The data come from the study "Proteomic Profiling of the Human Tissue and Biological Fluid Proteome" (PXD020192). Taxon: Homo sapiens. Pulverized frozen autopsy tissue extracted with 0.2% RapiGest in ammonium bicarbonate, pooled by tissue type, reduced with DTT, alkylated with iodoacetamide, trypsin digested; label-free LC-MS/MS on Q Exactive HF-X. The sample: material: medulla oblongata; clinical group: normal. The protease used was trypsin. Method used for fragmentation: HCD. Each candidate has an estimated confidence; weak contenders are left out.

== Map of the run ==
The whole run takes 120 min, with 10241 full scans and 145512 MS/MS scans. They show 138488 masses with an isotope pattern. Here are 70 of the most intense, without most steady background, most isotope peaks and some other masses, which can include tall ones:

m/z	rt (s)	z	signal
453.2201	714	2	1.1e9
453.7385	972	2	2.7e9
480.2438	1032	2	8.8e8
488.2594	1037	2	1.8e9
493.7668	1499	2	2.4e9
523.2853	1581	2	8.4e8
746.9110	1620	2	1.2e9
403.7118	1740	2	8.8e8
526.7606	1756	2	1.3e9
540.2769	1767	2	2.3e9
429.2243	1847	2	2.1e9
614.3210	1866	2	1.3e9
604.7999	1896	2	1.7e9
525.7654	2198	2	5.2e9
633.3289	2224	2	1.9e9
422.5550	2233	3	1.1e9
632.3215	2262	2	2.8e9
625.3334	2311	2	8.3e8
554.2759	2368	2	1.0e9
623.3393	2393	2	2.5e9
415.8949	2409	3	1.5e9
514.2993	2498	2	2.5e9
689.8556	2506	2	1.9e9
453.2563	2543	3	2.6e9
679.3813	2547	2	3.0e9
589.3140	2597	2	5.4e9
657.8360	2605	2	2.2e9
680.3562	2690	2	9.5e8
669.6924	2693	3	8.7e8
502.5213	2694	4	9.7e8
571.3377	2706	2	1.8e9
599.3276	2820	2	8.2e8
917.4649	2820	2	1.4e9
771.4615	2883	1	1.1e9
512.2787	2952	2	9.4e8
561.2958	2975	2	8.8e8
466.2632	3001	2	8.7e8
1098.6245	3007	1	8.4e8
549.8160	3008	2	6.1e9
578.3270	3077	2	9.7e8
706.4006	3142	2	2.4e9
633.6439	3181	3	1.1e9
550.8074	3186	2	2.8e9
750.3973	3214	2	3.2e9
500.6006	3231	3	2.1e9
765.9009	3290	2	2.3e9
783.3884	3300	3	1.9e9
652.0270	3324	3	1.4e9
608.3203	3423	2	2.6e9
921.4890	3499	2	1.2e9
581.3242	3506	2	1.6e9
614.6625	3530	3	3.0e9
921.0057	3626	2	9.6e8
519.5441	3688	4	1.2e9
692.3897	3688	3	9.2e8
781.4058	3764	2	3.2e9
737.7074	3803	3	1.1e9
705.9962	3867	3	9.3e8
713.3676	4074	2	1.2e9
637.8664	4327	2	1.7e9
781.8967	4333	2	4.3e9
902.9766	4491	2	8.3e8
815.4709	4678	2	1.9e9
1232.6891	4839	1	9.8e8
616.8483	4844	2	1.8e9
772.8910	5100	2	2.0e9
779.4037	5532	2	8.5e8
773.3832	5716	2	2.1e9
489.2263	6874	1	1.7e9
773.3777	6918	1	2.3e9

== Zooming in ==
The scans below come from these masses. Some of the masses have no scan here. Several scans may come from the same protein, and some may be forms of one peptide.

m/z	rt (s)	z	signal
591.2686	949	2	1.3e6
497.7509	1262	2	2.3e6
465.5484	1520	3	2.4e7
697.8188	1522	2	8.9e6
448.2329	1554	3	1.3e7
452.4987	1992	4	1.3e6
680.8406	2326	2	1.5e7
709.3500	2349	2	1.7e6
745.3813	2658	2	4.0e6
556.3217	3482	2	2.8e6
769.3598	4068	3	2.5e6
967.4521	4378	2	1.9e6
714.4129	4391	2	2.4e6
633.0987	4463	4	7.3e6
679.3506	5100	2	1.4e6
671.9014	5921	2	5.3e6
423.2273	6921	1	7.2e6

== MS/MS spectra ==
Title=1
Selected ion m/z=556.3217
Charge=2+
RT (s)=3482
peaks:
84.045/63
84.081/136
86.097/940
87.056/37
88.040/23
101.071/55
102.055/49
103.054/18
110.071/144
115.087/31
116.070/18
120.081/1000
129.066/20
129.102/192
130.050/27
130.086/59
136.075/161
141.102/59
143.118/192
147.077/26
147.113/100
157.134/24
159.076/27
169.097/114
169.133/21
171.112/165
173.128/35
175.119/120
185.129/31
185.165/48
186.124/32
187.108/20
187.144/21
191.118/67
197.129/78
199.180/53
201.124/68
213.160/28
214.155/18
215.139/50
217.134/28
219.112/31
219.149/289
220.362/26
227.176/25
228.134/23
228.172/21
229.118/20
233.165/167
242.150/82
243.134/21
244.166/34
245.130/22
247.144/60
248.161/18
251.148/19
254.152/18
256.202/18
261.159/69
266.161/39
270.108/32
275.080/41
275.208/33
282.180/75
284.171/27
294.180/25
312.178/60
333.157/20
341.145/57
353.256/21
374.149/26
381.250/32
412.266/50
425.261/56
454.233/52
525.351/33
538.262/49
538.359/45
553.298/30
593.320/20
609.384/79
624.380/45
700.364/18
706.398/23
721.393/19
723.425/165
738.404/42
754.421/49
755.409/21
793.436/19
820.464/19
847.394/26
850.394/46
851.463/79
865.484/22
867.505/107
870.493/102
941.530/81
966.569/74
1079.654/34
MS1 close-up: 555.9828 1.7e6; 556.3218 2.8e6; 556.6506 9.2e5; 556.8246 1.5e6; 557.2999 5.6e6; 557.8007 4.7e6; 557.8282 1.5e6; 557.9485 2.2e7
Candidate: GLAFNALIHR
Estimated confidence: very high, 99%
Lower-ranked matches: n/a
Protein: Alpha-actinin-4 (ACTN4, O43707) (or a close relative)
Labelled peaks:
* 175.119 = y1
* 312.178 = y2
* 425.261 = y3
* 609.384 = y5
* 723.425 = y6
* 870.493 = y7
* 941.530 = y8
* 171.112 = b2
* 242.150 = b3
* 706.398 = y6-NH3
* 143.118 = a2
* 214.155 = a3
* 157.134 = internal LA-CO
* 185.129 = internal LA
* 191.118 = internal AF-CO
* 199.180 = internal LI-CO
* 219.112 = internal AF
* 227.176 = internal LI
* 251.148 = internal IH
* 333.157 = internal AFN
* 86.097 = Imm-L/I
* 87.056 = Imm-N
* 110.071 = Imm-H
* 120.081 = Imm-F

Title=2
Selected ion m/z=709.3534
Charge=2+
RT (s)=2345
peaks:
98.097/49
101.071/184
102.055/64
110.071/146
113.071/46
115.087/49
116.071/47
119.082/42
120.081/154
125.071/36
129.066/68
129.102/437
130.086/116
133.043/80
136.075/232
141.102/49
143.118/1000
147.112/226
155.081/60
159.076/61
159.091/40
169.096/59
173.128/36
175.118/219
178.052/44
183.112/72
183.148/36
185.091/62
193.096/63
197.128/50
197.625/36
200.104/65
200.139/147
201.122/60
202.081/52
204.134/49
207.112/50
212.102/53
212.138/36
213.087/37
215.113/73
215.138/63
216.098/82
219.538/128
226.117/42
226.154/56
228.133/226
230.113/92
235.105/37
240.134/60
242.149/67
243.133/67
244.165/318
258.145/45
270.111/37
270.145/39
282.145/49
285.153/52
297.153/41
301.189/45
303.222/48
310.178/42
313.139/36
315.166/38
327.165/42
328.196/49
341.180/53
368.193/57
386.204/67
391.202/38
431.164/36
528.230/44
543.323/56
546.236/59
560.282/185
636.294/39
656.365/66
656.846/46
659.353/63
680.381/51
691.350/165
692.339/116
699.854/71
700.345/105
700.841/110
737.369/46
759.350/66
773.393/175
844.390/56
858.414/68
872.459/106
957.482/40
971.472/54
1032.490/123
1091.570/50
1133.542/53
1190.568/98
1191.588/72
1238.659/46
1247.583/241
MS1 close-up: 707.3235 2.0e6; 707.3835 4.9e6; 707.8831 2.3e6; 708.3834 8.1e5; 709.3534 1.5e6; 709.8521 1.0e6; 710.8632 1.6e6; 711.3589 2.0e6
Candidate: [Carbamidomethyl]-LGGTC[Carbamidomethyl]VNVGC[Carbamidomethyl]VPK
Estimated confidence: high, 85%
Lower-ranked matches: n/a
Protein: Glutathione reductase, mitochondrial (GSR, P00390)
Labelled peaks:
* 147.112 = y1
* 244.165 = y2
* 560.282 = y5
* 659.353 = y6
* 773.393 = y7
* 872.459 = y8
* 1032.490 = y9
* 1133.542 = y10
* 1190.568 = y11
* 1247.583 = y12
* 228.133 = b2
* 285.153 = b3
* 386.204 = b4
* 546.236 = b5
* 759.350 = b7
* 858.414 = b8
* 129.102 = y1-H2O
* 130.086 = y1-NH3
* 226.154 = y2-H2O
* 368.193 = b4-H2O
* 528.230 = b5-H2O
* 143.118 = a1
* 200.139 = a2
* 700.345 = precursor-H2O++
* 700.841 = precursor-NH3++
* 159.076 = internal GT
* 197.128 = internal VP
* 216.098 = internal GGT
* 133.043 = Imm-C(cam)

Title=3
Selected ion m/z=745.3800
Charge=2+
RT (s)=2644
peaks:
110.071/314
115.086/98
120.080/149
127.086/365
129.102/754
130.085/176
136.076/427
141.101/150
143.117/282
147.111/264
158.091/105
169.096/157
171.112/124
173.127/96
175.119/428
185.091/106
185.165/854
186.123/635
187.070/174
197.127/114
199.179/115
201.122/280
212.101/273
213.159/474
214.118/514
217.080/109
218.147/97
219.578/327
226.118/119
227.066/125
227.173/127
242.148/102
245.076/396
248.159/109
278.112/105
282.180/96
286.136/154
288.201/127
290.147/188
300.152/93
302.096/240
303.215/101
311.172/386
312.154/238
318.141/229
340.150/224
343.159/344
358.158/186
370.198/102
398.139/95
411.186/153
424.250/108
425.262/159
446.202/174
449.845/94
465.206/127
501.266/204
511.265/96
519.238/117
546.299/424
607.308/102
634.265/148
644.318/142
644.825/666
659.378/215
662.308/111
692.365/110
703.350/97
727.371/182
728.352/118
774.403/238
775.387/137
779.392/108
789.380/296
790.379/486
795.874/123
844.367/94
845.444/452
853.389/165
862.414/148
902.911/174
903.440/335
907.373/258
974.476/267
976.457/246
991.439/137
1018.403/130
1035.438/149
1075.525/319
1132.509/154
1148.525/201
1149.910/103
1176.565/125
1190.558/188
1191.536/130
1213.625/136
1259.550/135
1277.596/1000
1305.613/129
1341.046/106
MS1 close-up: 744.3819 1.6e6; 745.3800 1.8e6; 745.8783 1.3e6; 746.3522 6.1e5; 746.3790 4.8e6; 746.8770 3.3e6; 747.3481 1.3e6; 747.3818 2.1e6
Candidate: VISDTEADIGSNLR
Estimated confidence: very high, 99%
Lower-ranked matches: n/a
Protein: Contactin-2 (CNTN2, Q02246)
Labelled peaks:
* 175.119 = y1
* 288.201 = y2
* 546.299 = y5
* 659.378 = y6
* 774.403 = y7
* 845.444 = y8
* 974.476 = y9
* 1075.525 = y10
* 1190.558 = y11
* 1277.596 = y12
* 213.159 = b2
* 158.091 = y1-NH3
* 282.180 = b3-H2O
* 185.165 = a2
* 286.136 = internal DIG
* 300.152 = internal ADI
Likely interfering peptide: NVELQC[Carbamidomethyl]LDADDAK, charge 2, m/z 745.84; its peaks: y1 147.111, b2 214.118, y2 218.147, b3 343.159, y5 519.238, y6 634.265, y8 907.373, y9 1035.438, y10 1148.525

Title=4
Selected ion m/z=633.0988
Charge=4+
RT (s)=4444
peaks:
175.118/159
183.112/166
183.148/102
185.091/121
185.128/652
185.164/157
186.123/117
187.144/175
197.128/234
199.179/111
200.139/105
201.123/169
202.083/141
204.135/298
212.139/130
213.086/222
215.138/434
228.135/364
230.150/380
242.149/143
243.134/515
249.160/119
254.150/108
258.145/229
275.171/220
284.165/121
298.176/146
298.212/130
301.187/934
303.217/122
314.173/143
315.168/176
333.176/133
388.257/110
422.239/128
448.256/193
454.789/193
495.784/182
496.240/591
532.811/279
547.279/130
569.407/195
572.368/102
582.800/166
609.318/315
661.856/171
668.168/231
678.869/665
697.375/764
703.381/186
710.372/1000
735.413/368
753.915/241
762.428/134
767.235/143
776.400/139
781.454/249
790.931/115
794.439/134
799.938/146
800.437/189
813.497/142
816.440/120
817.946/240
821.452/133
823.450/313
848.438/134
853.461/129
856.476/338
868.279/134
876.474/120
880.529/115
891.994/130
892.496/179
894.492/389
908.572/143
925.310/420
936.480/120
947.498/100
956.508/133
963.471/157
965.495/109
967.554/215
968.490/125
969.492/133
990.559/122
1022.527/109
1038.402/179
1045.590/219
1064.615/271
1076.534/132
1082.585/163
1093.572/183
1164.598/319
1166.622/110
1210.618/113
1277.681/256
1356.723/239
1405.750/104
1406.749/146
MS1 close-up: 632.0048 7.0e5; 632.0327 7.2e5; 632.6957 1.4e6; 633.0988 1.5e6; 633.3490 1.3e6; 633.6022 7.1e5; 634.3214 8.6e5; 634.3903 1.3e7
Candidate: WWMKLALELPDVTKEDLAIQK as its M+2 isotope
Estimated confidence: very high, 98%
Lower-ranked matches: n/a
Protein: Regulator of microtubule dynamics protein 3 (RMDN3, Q96TC7)
Labelled peaks:
* 275.171 = y2
* 388.257 = y3
* 230.150 = y4++
* 572.368 = y5
* 816.440 = y7
* 1045.590 = y9
* 1356.723 = y12
* 678.869 = y12++
* 735.413 = y13++
* 799.938 = y14++
* 891.994 = y16++
* 856.476 = b14++
* 794.439 = b20+++
* 258.145 = y2-NH3
* 790.931 = y14-H2O++
* 969.492 = b16-H2O++
* 800.437 = y14++ 13C
* 892.496 = y16++ 13C
Likely interfering peptide: TKPVTGNLRPEEALQALTIYEGK, charge 4, m/z 632.85; its peaks: y2 204.135, y3 333.176, y4 496.240, y6 710.372, y7 823.450, y8 894.492, b10 1064.615

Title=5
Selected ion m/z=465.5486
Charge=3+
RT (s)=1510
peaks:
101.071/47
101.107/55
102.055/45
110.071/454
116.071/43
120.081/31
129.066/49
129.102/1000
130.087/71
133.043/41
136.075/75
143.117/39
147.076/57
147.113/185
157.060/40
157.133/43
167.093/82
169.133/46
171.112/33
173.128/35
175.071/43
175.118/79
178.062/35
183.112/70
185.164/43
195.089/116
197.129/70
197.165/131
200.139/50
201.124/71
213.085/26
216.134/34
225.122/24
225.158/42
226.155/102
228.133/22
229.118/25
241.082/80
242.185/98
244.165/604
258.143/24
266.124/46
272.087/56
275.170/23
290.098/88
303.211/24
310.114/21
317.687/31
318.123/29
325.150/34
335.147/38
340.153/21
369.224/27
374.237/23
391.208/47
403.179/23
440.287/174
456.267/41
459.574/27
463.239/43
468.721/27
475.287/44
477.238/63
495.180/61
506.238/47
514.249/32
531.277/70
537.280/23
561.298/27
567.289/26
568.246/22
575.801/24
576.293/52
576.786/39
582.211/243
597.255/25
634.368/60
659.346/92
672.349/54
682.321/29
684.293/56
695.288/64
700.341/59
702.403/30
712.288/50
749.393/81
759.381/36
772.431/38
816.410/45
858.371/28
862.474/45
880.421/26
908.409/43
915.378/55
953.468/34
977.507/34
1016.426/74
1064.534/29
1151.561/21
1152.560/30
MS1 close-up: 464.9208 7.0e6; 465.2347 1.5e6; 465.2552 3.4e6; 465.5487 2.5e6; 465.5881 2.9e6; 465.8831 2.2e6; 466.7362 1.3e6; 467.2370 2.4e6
Candidate: LAGHTGYLSC[Carbamidomethyl]C[Carbamidomethyl]R
Estimated confidence: very high, 98%
Lower-ranked matches: n/a
Protein: Guanine nucleotide-binding protein G(I)/G(S)/G(T) subunit beta-1 (GNB1, P62873)
Labelled peaks:
* 175.118 = y1
* 335.147 = y2
* 495.180 = y3
* 582.211 = y4
* 695.288 = y5
* 858.371 = y6
* 915.378 = y7
* 1016.426 = y8
* 537.280 = b6
* 700.341 = b7
* 318.123 = y2-NH3
* 568.246 = y9-H2O++
* 682.321 = b7-H2O
* 157.133 = a2
* 672.349 = a7
* 110.071 = Imm-H
* 133.043 = Imm-C(cam)
* 136.075 = Imm-Y

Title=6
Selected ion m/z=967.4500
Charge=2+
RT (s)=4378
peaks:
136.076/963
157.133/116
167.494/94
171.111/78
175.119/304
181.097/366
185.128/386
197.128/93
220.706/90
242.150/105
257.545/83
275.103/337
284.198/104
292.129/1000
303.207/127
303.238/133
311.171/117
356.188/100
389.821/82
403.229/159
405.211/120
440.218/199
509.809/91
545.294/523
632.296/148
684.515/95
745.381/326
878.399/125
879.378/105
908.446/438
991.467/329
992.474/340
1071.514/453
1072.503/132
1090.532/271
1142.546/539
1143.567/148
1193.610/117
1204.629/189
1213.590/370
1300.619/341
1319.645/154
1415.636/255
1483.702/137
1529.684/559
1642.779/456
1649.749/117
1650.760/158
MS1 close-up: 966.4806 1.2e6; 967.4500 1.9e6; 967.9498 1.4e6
Candidate: YQLNDSAAYYLNDLDR
Estimated confidence: very high, 99%
Lower-ranked matches: n/a
Protein: Guanine nucleotide-binding protein G(i) subunit alpha-1 (GNAI1, P63096) (or a close relative)
Labelled peaks:
* 175.119 = y1
* 403.229 = y3
* 632.296 = y5
* 745.381 = y6
* 908.446 = y7
* 1071.514 = y8
* 1142.546 = y9
* 1213.590 = y10
* 1300.619 = y11
* 1415.636 = y12
* 1529.684 = y13
* 1642.779 = y14
* 292.129 = b2
* 405.211 = b3
* 275.103 = b2-NH3
* 242.150 = internal QL
* 440.218 = internal YYL
* 136.076 = Imm-Y

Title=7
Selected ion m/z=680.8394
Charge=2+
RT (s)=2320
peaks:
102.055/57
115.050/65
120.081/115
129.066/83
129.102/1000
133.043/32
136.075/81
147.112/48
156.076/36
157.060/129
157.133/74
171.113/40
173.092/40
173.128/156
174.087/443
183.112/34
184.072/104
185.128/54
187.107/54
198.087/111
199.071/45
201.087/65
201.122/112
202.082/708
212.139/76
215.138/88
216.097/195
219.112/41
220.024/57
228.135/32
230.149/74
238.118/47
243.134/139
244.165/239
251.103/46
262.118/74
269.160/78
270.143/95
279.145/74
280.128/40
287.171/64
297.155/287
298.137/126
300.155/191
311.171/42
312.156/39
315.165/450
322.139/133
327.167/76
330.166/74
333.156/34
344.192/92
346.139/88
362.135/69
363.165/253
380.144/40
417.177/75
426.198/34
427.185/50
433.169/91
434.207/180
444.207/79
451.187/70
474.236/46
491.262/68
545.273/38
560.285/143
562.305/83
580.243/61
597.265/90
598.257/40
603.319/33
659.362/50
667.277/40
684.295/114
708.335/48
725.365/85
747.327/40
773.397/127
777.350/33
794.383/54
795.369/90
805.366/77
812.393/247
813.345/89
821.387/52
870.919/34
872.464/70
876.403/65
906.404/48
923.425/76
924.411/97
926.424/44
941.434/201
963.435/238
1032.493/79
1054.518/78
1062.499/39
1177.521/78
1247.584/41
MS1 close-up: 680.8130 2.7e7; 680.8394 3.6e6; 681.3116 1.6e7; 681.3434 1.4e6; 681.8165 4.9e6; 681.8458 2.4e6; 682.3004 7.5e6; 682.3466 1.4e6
Compared with scan 2, the neutral mass is about 57.03 Da lighter. The peaks in common include that scan's y1, y2, y5, y7, y8, y9 and y12.
Candidate: LGGTC[Carbamidomethyl]VNVGC[Carbamidomethyl]VPK
Estimated confidence: high, 90%
Lower-ranked matches: n/a
Protein: Glutathione reductase, mitochondrial (GSR, P00390)
Labelled peaks:
* 147.112 = y1
* 244.165 = y2
* 560.285 = y5
* 773.397 = y7
* 872.464 = y8
* 1032.493 = y9
* 1247.584 = y12
* 171.113 = b2
* 228.135 = b3
* 129.102 = y1-H2O
* 311.171 = b4-H2O
* 133.043 = Imm-C(cam)

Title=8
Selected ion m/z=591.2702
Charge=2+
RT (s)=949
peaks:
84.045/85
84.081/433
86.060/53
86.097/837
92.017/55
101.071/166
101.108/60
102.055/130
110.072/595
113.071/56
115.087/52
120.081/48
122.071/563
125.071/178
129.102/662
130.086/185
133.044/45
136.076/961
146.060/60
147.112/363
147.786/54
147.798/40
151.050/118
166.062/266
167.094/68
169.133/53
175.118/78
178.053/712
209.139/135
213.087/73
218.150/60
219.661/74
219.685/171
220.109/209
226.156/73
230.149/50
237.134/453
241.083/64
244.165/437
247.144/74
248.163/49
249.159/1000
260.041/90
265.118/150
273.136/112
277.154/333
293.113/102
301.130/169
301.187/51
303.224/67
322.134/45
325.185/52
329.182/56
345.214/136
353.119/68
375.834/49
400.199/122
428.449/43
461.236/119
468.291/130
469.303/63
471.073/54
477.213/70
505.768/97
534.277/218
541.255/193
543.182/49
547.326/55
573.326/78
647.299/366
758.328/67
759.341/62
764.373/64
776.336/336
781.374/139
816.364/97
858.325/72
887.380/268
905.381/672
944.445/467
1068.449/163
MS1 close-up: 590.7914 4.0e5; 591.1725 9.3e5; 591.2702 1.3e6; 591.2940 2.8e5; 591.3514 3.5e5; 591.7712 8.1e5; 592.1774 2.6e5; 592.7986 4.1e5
Candidate: LYEEGEDQAK
Estimated confidence: very high, 99%
Lower-ranked matches: n/a
Protein: Heat shock protein 105 kDa (HSPH1, Q92598)
Labelled peaks:
* 147.112 = y1
* 218.150 = y2
* 461.236 = y4
* 647.299 = y6
* 776.336 = y7
* 905.381 = y8
* 1068.449 = y9
* 277.154 = b2
* 129.102 = y1-H2O
* 130.086 = y1-NH3
* 329.182 = y3-NH3
* 758.328 = y7-H2O
* 887.380 = y8-H2O
* 249.159 = a2
* 84.045 = Imm-E-H2O
* 84.081 = Imm-K-NH3
* 86.097 = Imm-L/I
* 101.071 = Imm-Q
* 101.108 = Imm-K
* 102.055 = Imm-E
* 136.076 = Imm-Y

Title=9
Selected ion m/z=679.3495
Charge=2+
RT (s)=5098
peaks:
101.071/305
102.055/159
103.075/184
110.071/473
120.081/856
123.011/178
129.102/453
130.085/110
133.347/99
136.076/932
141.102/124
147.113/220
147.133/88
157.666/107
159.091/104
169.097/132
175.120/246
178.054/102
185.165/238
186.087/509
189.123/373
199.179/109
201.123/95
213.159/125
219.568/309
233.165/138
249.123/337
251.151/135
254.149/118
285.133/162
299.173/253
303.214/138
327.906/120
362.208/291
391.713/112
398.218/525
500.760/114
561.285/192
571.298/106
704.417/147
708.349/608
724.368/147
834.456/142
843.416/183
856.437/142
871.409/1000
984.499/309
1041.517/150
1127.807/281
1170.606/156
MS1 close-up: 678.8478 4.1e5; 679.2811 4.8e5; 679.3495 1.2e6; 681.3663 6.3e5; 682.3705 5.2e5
Candidate: HFIYFYLGQVA
Estimated confidence: very high, 99%
Lower-ranked matches: n/a
Protein: Dynein light chain 1, cytoplasmic (DYNLL1, P63167) (or a close relative)
Labelled peaks:
* 189.123 = y2
* 285.133 = b2
* 398.218 = b3
* 561.285 = b4
* 708.349 = b5
* 871.409 = b6
* 984.499 = b7
* 1041.517 = b8
* 299.173 = y3-H2O
* 843.416 = a6
* 186.087 = internal GQ
* 101.071 = Imm-Q
* 110.071 = Imm-H
* 120.081 = Imm-F
* 136.076 = Imm-Y

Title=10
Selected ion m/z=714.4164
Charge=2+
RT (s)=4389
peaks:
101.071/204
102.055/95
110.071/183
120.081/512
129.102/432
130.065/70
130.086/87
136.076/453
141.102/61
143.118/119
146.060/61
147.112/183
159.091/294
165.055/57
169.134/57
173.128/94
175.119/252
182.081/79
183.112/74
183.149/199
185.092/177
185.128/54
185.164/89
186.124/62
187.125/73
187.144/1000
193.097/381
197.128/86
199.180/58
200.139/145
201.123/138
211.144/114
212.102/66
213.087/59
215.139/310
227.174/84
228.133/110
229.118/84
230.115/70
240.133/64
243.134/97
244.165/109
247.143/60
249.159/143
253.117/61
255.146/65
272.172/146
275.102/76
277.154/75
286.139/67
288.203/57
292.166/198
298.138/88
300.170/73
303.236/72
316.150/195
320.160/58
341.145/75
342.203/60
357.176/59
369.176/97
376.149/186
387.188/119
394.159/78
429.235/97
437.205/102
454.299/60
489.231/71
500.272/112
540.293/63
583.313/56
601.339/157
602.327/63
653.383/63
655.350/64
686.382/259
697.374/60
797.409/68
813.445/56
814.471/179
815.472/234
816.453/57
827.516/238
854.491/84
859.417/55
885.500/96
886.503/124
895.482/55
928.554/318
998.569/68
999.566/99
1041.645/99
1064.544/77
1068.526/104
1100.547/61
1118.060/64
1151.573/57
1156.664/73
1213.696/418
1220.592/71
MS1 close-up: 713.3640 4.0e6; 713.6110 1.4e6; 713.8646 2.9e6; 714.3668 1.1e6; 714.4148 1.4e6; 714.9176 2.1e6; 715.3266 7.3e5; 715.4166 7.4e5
Candidate: TIGDLTILNAQLR
Estimated confidence: very high, 99%
Lower-ranked matches: n/a
Protein: Contactin-2 (CNTN2, Q02246)
Labelled peaks:
* 175.119 = y1
* 288.203 = y2
* 601.339 = y5
* 827.516 = y7
* 928.554 = y8
* 1041.645 = y9
* 1156.664 = y10
* 1213.696 = y11
* 215.139 = b2
* 387.188 = b4
* 500.272 = b5
* 197.128 = b2-H2O
* 369.176 = b4-H2O
* 583.313 = b6-H2O
* 187.144 = a2
* 244.165 = a3
* 286.139 = internal IGD
* 101.071 = Imm-Q

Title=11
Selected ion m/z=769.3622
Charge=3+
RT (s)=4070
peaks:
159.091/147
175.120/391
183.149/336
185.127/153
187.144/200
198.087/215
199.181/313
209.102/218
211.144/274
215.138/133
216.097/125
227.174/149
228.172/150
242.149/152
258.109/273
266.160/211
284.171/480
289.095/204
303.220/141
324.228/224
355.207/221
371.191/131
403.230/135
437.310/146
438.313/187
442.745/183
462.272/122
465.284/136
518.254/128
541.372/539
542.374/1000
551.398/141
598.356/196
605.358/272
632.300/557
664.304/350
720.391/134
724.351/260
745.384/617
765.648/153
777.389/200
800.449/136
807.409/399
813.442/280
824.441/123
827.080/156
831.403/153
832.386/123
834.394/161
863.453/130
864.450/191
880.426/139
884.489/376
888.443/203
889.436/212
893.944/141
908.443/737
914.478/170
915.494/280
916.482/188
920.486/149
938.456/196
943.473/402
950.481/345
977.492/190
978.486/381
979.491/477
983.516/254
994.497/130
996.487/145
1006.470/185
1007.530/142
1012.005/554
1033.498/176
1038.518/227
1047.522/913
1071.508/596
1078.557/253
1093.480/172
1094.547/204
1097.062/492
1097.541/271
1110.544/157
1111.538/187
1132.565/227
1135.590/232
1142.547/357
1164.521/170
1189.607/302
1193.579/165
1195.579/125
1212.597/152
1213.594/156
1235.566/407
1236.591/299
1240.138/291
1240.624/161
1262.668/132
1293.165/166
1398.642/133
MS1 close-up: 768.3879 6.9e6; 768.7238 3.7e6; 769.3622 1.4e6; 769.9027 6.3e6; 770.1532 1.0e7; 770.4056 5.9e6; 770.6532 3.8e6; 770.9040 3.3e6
Relative to scan 6, the neutral mass is about 372.18 Da heavier. The peaks in common include that scan's y1, y3, y5, y6, y7, y8, y9 and y10. Moved by the same mass: scan 6's b2 to 664.304 (b5 here), b3 to 777.389 (b6 here).
Candidate: SREYQLNDSAAYYLNDLDR
Estimated confidence: very high, 99%
Lower-ranked matches: n/a
Protein: Guanine nucleotide-binding protein G(i) subunit alpha-1 (GNAI1, P63096)
Labelled peaks:
* 175.120 = y1
* 403.230 = y3
* 518.254 = y4
* 632.300 = y5
* 745.384 = y6
* 908.443 = y7
* 1071.508 = y8
* 1142.547 = y9
* 1213.594 = y10
* 664.304 = b5
* 777.389 = b6
* 1006.470 = b8
* 1093.480 = b9
* 1164.521 = b10
* 1235.566 = b11
* 1398.642 = b12
* 1195.579 = y10-H2O

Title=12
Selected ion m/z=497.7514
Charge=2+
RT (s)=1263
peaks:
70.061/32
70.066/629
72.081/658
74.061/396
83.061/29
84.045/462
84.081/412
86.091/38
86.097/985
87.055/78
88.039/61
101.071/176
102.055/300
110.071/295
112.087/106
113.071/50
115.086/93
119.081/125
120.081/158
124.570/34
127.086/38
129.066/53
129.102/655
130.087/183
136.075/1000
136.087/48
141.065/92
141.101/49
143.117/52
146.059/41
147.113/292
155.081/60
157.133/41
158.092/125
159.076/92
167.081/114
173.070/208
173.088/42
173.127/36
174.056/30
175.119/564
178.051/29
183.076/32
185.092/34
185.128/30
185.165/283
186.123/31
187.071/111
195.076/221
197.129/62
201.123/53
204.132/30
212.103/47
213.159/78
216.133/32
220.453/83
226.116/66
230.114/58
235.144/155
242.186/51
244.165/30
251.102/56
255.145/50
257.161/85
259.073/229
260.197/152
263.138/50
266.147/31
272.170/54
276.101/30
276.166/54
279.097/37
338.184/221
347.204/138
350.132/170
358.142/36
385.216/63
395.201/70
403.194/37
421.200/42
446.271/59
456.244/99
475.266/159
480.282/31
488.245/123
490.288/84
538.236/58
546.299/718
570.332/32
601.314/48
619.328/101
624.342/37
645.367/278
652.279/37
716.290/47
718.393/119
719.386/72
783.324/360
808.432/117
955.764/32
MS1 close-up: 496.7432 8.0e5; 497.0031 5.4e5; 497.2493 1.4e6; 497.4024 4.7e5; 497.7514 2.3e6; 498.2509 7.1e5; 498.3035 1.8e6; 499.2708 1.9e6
Candidate: ADYVAQATR
Estimated confidence: very high, 98%
Lower-ranked matches: n/a
Protein: Heme-binding protein 1 (HEBP1, Q9NRV9)
Labelled peaks:
* 175.119 = y1
* 276.166 = y2
* 347.204 = y3
* 475.266 = y4
* 546.299 = y5
* 645.367 = y6
* 808.432 = y7
* 187.071 = b2
* 350.132 = b3
* 158.092 = y1-NH3
* 159.076 = a2
* 72.081 = Imm-V
* 74.061 = Imm-T
* 84.045 = Imm-Q-NH3
* 88.039 = Imm-D
* 101.071 = Imm-Q
* 112.087 = Imm-R-NH3
* 136.075 = Imm-Y

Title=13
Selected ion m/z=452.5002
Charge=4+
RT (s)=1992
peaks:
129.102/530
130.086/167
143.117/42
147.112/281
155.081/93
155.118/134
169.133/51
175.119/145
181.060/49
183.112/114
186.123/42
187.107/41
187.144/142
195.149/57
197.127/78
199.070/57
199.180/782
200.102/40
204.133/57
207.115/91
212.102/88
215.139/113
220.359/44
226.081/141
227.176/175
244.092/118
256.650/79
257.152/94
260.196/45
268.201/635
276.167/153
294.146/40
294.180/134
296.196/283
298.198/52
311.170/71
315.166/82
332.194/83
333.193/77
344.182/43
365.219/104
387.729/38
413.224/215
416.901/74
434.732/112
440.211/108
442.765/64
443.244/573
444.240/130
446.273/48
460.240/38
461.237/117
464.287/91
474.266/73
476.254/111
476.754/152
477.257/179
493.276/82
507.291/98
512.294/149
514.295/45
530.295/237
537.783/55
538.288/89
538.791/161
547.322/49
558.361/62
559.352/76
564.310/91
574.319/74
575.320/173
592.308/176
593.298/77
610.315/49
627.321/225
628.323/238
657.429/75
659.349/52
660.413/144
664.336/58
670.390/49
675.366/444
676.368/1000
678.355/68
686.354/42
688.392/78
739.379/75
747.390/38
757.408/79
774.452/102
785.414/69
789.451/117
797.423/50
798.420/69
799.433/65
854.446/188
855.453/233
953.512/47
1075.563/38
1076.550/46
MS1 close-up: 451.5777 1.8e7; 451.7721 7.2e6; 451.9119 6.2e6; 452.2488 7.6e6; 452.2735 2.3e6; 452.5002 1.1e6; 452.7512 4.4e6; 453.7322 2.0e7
Candidate: no reliable match

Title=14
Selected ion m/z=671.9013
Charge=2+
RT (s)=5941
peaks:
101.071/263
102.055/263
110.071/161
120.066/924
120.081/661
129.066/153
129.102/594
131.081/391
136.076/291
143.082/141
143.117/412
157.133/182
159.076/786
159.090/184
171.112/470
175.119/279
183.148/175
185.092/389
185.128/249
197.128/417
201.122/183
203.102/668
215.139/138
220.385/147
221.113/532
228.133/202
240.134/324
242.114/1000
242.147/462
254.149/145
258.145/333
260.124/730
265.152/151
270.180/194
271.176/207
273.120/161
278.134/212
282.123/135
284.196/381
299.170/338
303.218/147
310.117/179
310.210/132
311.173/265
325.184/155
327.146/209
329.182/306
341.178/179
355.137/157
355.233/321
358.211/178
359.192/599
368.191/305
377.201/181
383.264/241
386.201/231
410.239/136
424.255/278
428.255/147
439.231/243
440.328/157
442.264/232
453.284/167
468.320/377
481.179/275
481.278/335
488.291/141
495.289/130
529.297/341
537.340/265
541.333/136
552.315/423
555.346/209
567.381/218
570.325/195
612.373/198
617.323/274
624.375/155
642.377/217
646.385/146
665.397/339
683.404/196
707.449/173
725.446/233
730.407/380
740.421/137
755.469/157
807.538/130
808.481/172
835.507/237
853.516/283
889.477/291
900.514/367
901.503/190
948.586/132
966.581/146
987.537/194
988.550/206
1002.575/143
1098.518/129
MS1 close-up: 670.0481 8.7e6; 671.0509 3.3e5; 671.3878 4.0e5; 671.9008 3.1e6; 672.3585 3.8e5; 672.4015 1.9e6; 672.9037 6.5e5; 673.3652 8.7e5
Candidate: GALGSIALLGLVGTT
Estimated confidence: very high, 99%
Lower-ranked matches: n/a
Protein: Glutathione S-transferase 3, mitochondrial (MGST3, O14880)
Labelled peaks:
* 120.066 = y1
* 221.113 = y2
* 278.134 = y3
* 377.201 = y4
* 129.066 = b2
* 242.147 = b3
* 299.170 = b4
* 386.201 = b5
* 570.325 = b7
* 683.404 = b8
* 853.516 = b10
* 966.581 = b11
* 102.055 = y1-H2O
* 203.102 = y2-H2O
* 260.124 = y3-H2O
* 359.192 = y4-H2O
* 529.297 = y6-H2O
* 642.377 = y7-H2O
* 755.469 = y8-H2O
* 368.191 = b5-H2O
* 481.278 = b6-H2O
* 552.315 = b7-H2O
* 665.397 = b8-H2O
* 835.507 = b10-H2O
* 948.586 = b11-H2O
* 101.071 = a2
* 271.176 = a4
* 240.134 = internal LGS-H2O
* 258.145 = internal LGS
* 270.180 = internal GLV
* 284.196 = internal LLG
* 329.182 = internal ALGS
* 355.233 = internal ALLG
* 383.264 = internal LGLV

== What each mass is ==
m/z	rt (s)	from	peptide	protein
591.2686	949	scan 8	LYEEGEDQAK	HSPH1
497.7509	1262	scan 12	ADYVAQATR	HEBP1
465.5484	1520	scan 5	LAGHTGYLSC[Carbamidomethyl]C[Carbamidomethyl]R	GNB1
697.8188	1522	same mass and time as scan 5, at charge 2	LAGHTGYLSC[Carbamidomethyl]C[Carbamidomethyl]R	GNB1
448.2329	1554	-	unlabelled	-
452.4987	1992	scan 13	unlabelled	-
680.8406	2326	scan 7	LGGTC[Carbamidomethyl]VNVGC[Carbamidomethyl]VPK	GSR
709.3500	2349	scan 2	[Carbamidomethyl]-LGGTC[Carbamidomethyl]VNVGC[Carbamidomethyl]VPK	GSR
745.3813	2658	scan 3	VISDTEADIGSNLR	CNTN2
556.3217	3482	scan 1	GLAFNALIHR	ACTN4 (or a close relative)
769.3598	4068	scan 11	SREYQLNDSAAYYLNDLDR	GNAI1
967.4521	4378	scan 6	YQLNDSAAYYLNDLDR	GNAI1 (or a close relative)
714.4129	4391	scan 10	TIGDLTILNAQLR	CNTN2
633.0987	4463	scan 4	WWMKLALELPDVTKEDLAIQK as its M+2 isotope	RMDN3
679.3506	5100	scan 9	HFIYFYLGQVA	DYNLL1 (or a close relative)
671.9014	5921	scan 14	GALGSIALLGLVGTT	MGST3
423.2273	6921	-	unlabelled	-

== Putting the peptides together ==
- Scans 3 and 10: 2 peptides of Contactin-2 (CNTN2, Q02246). These scans cover residues 332-345 and 568-580 of its 1040 residues.
- Scans 6 and 11: 2 peptides of Guanine nucleotide-binding protein G(i) subunit alpha-1 (GNAI1, P63096). These scans cover residues 143-161 of its 354 residues. 1 of the peptides could also come from a close relative.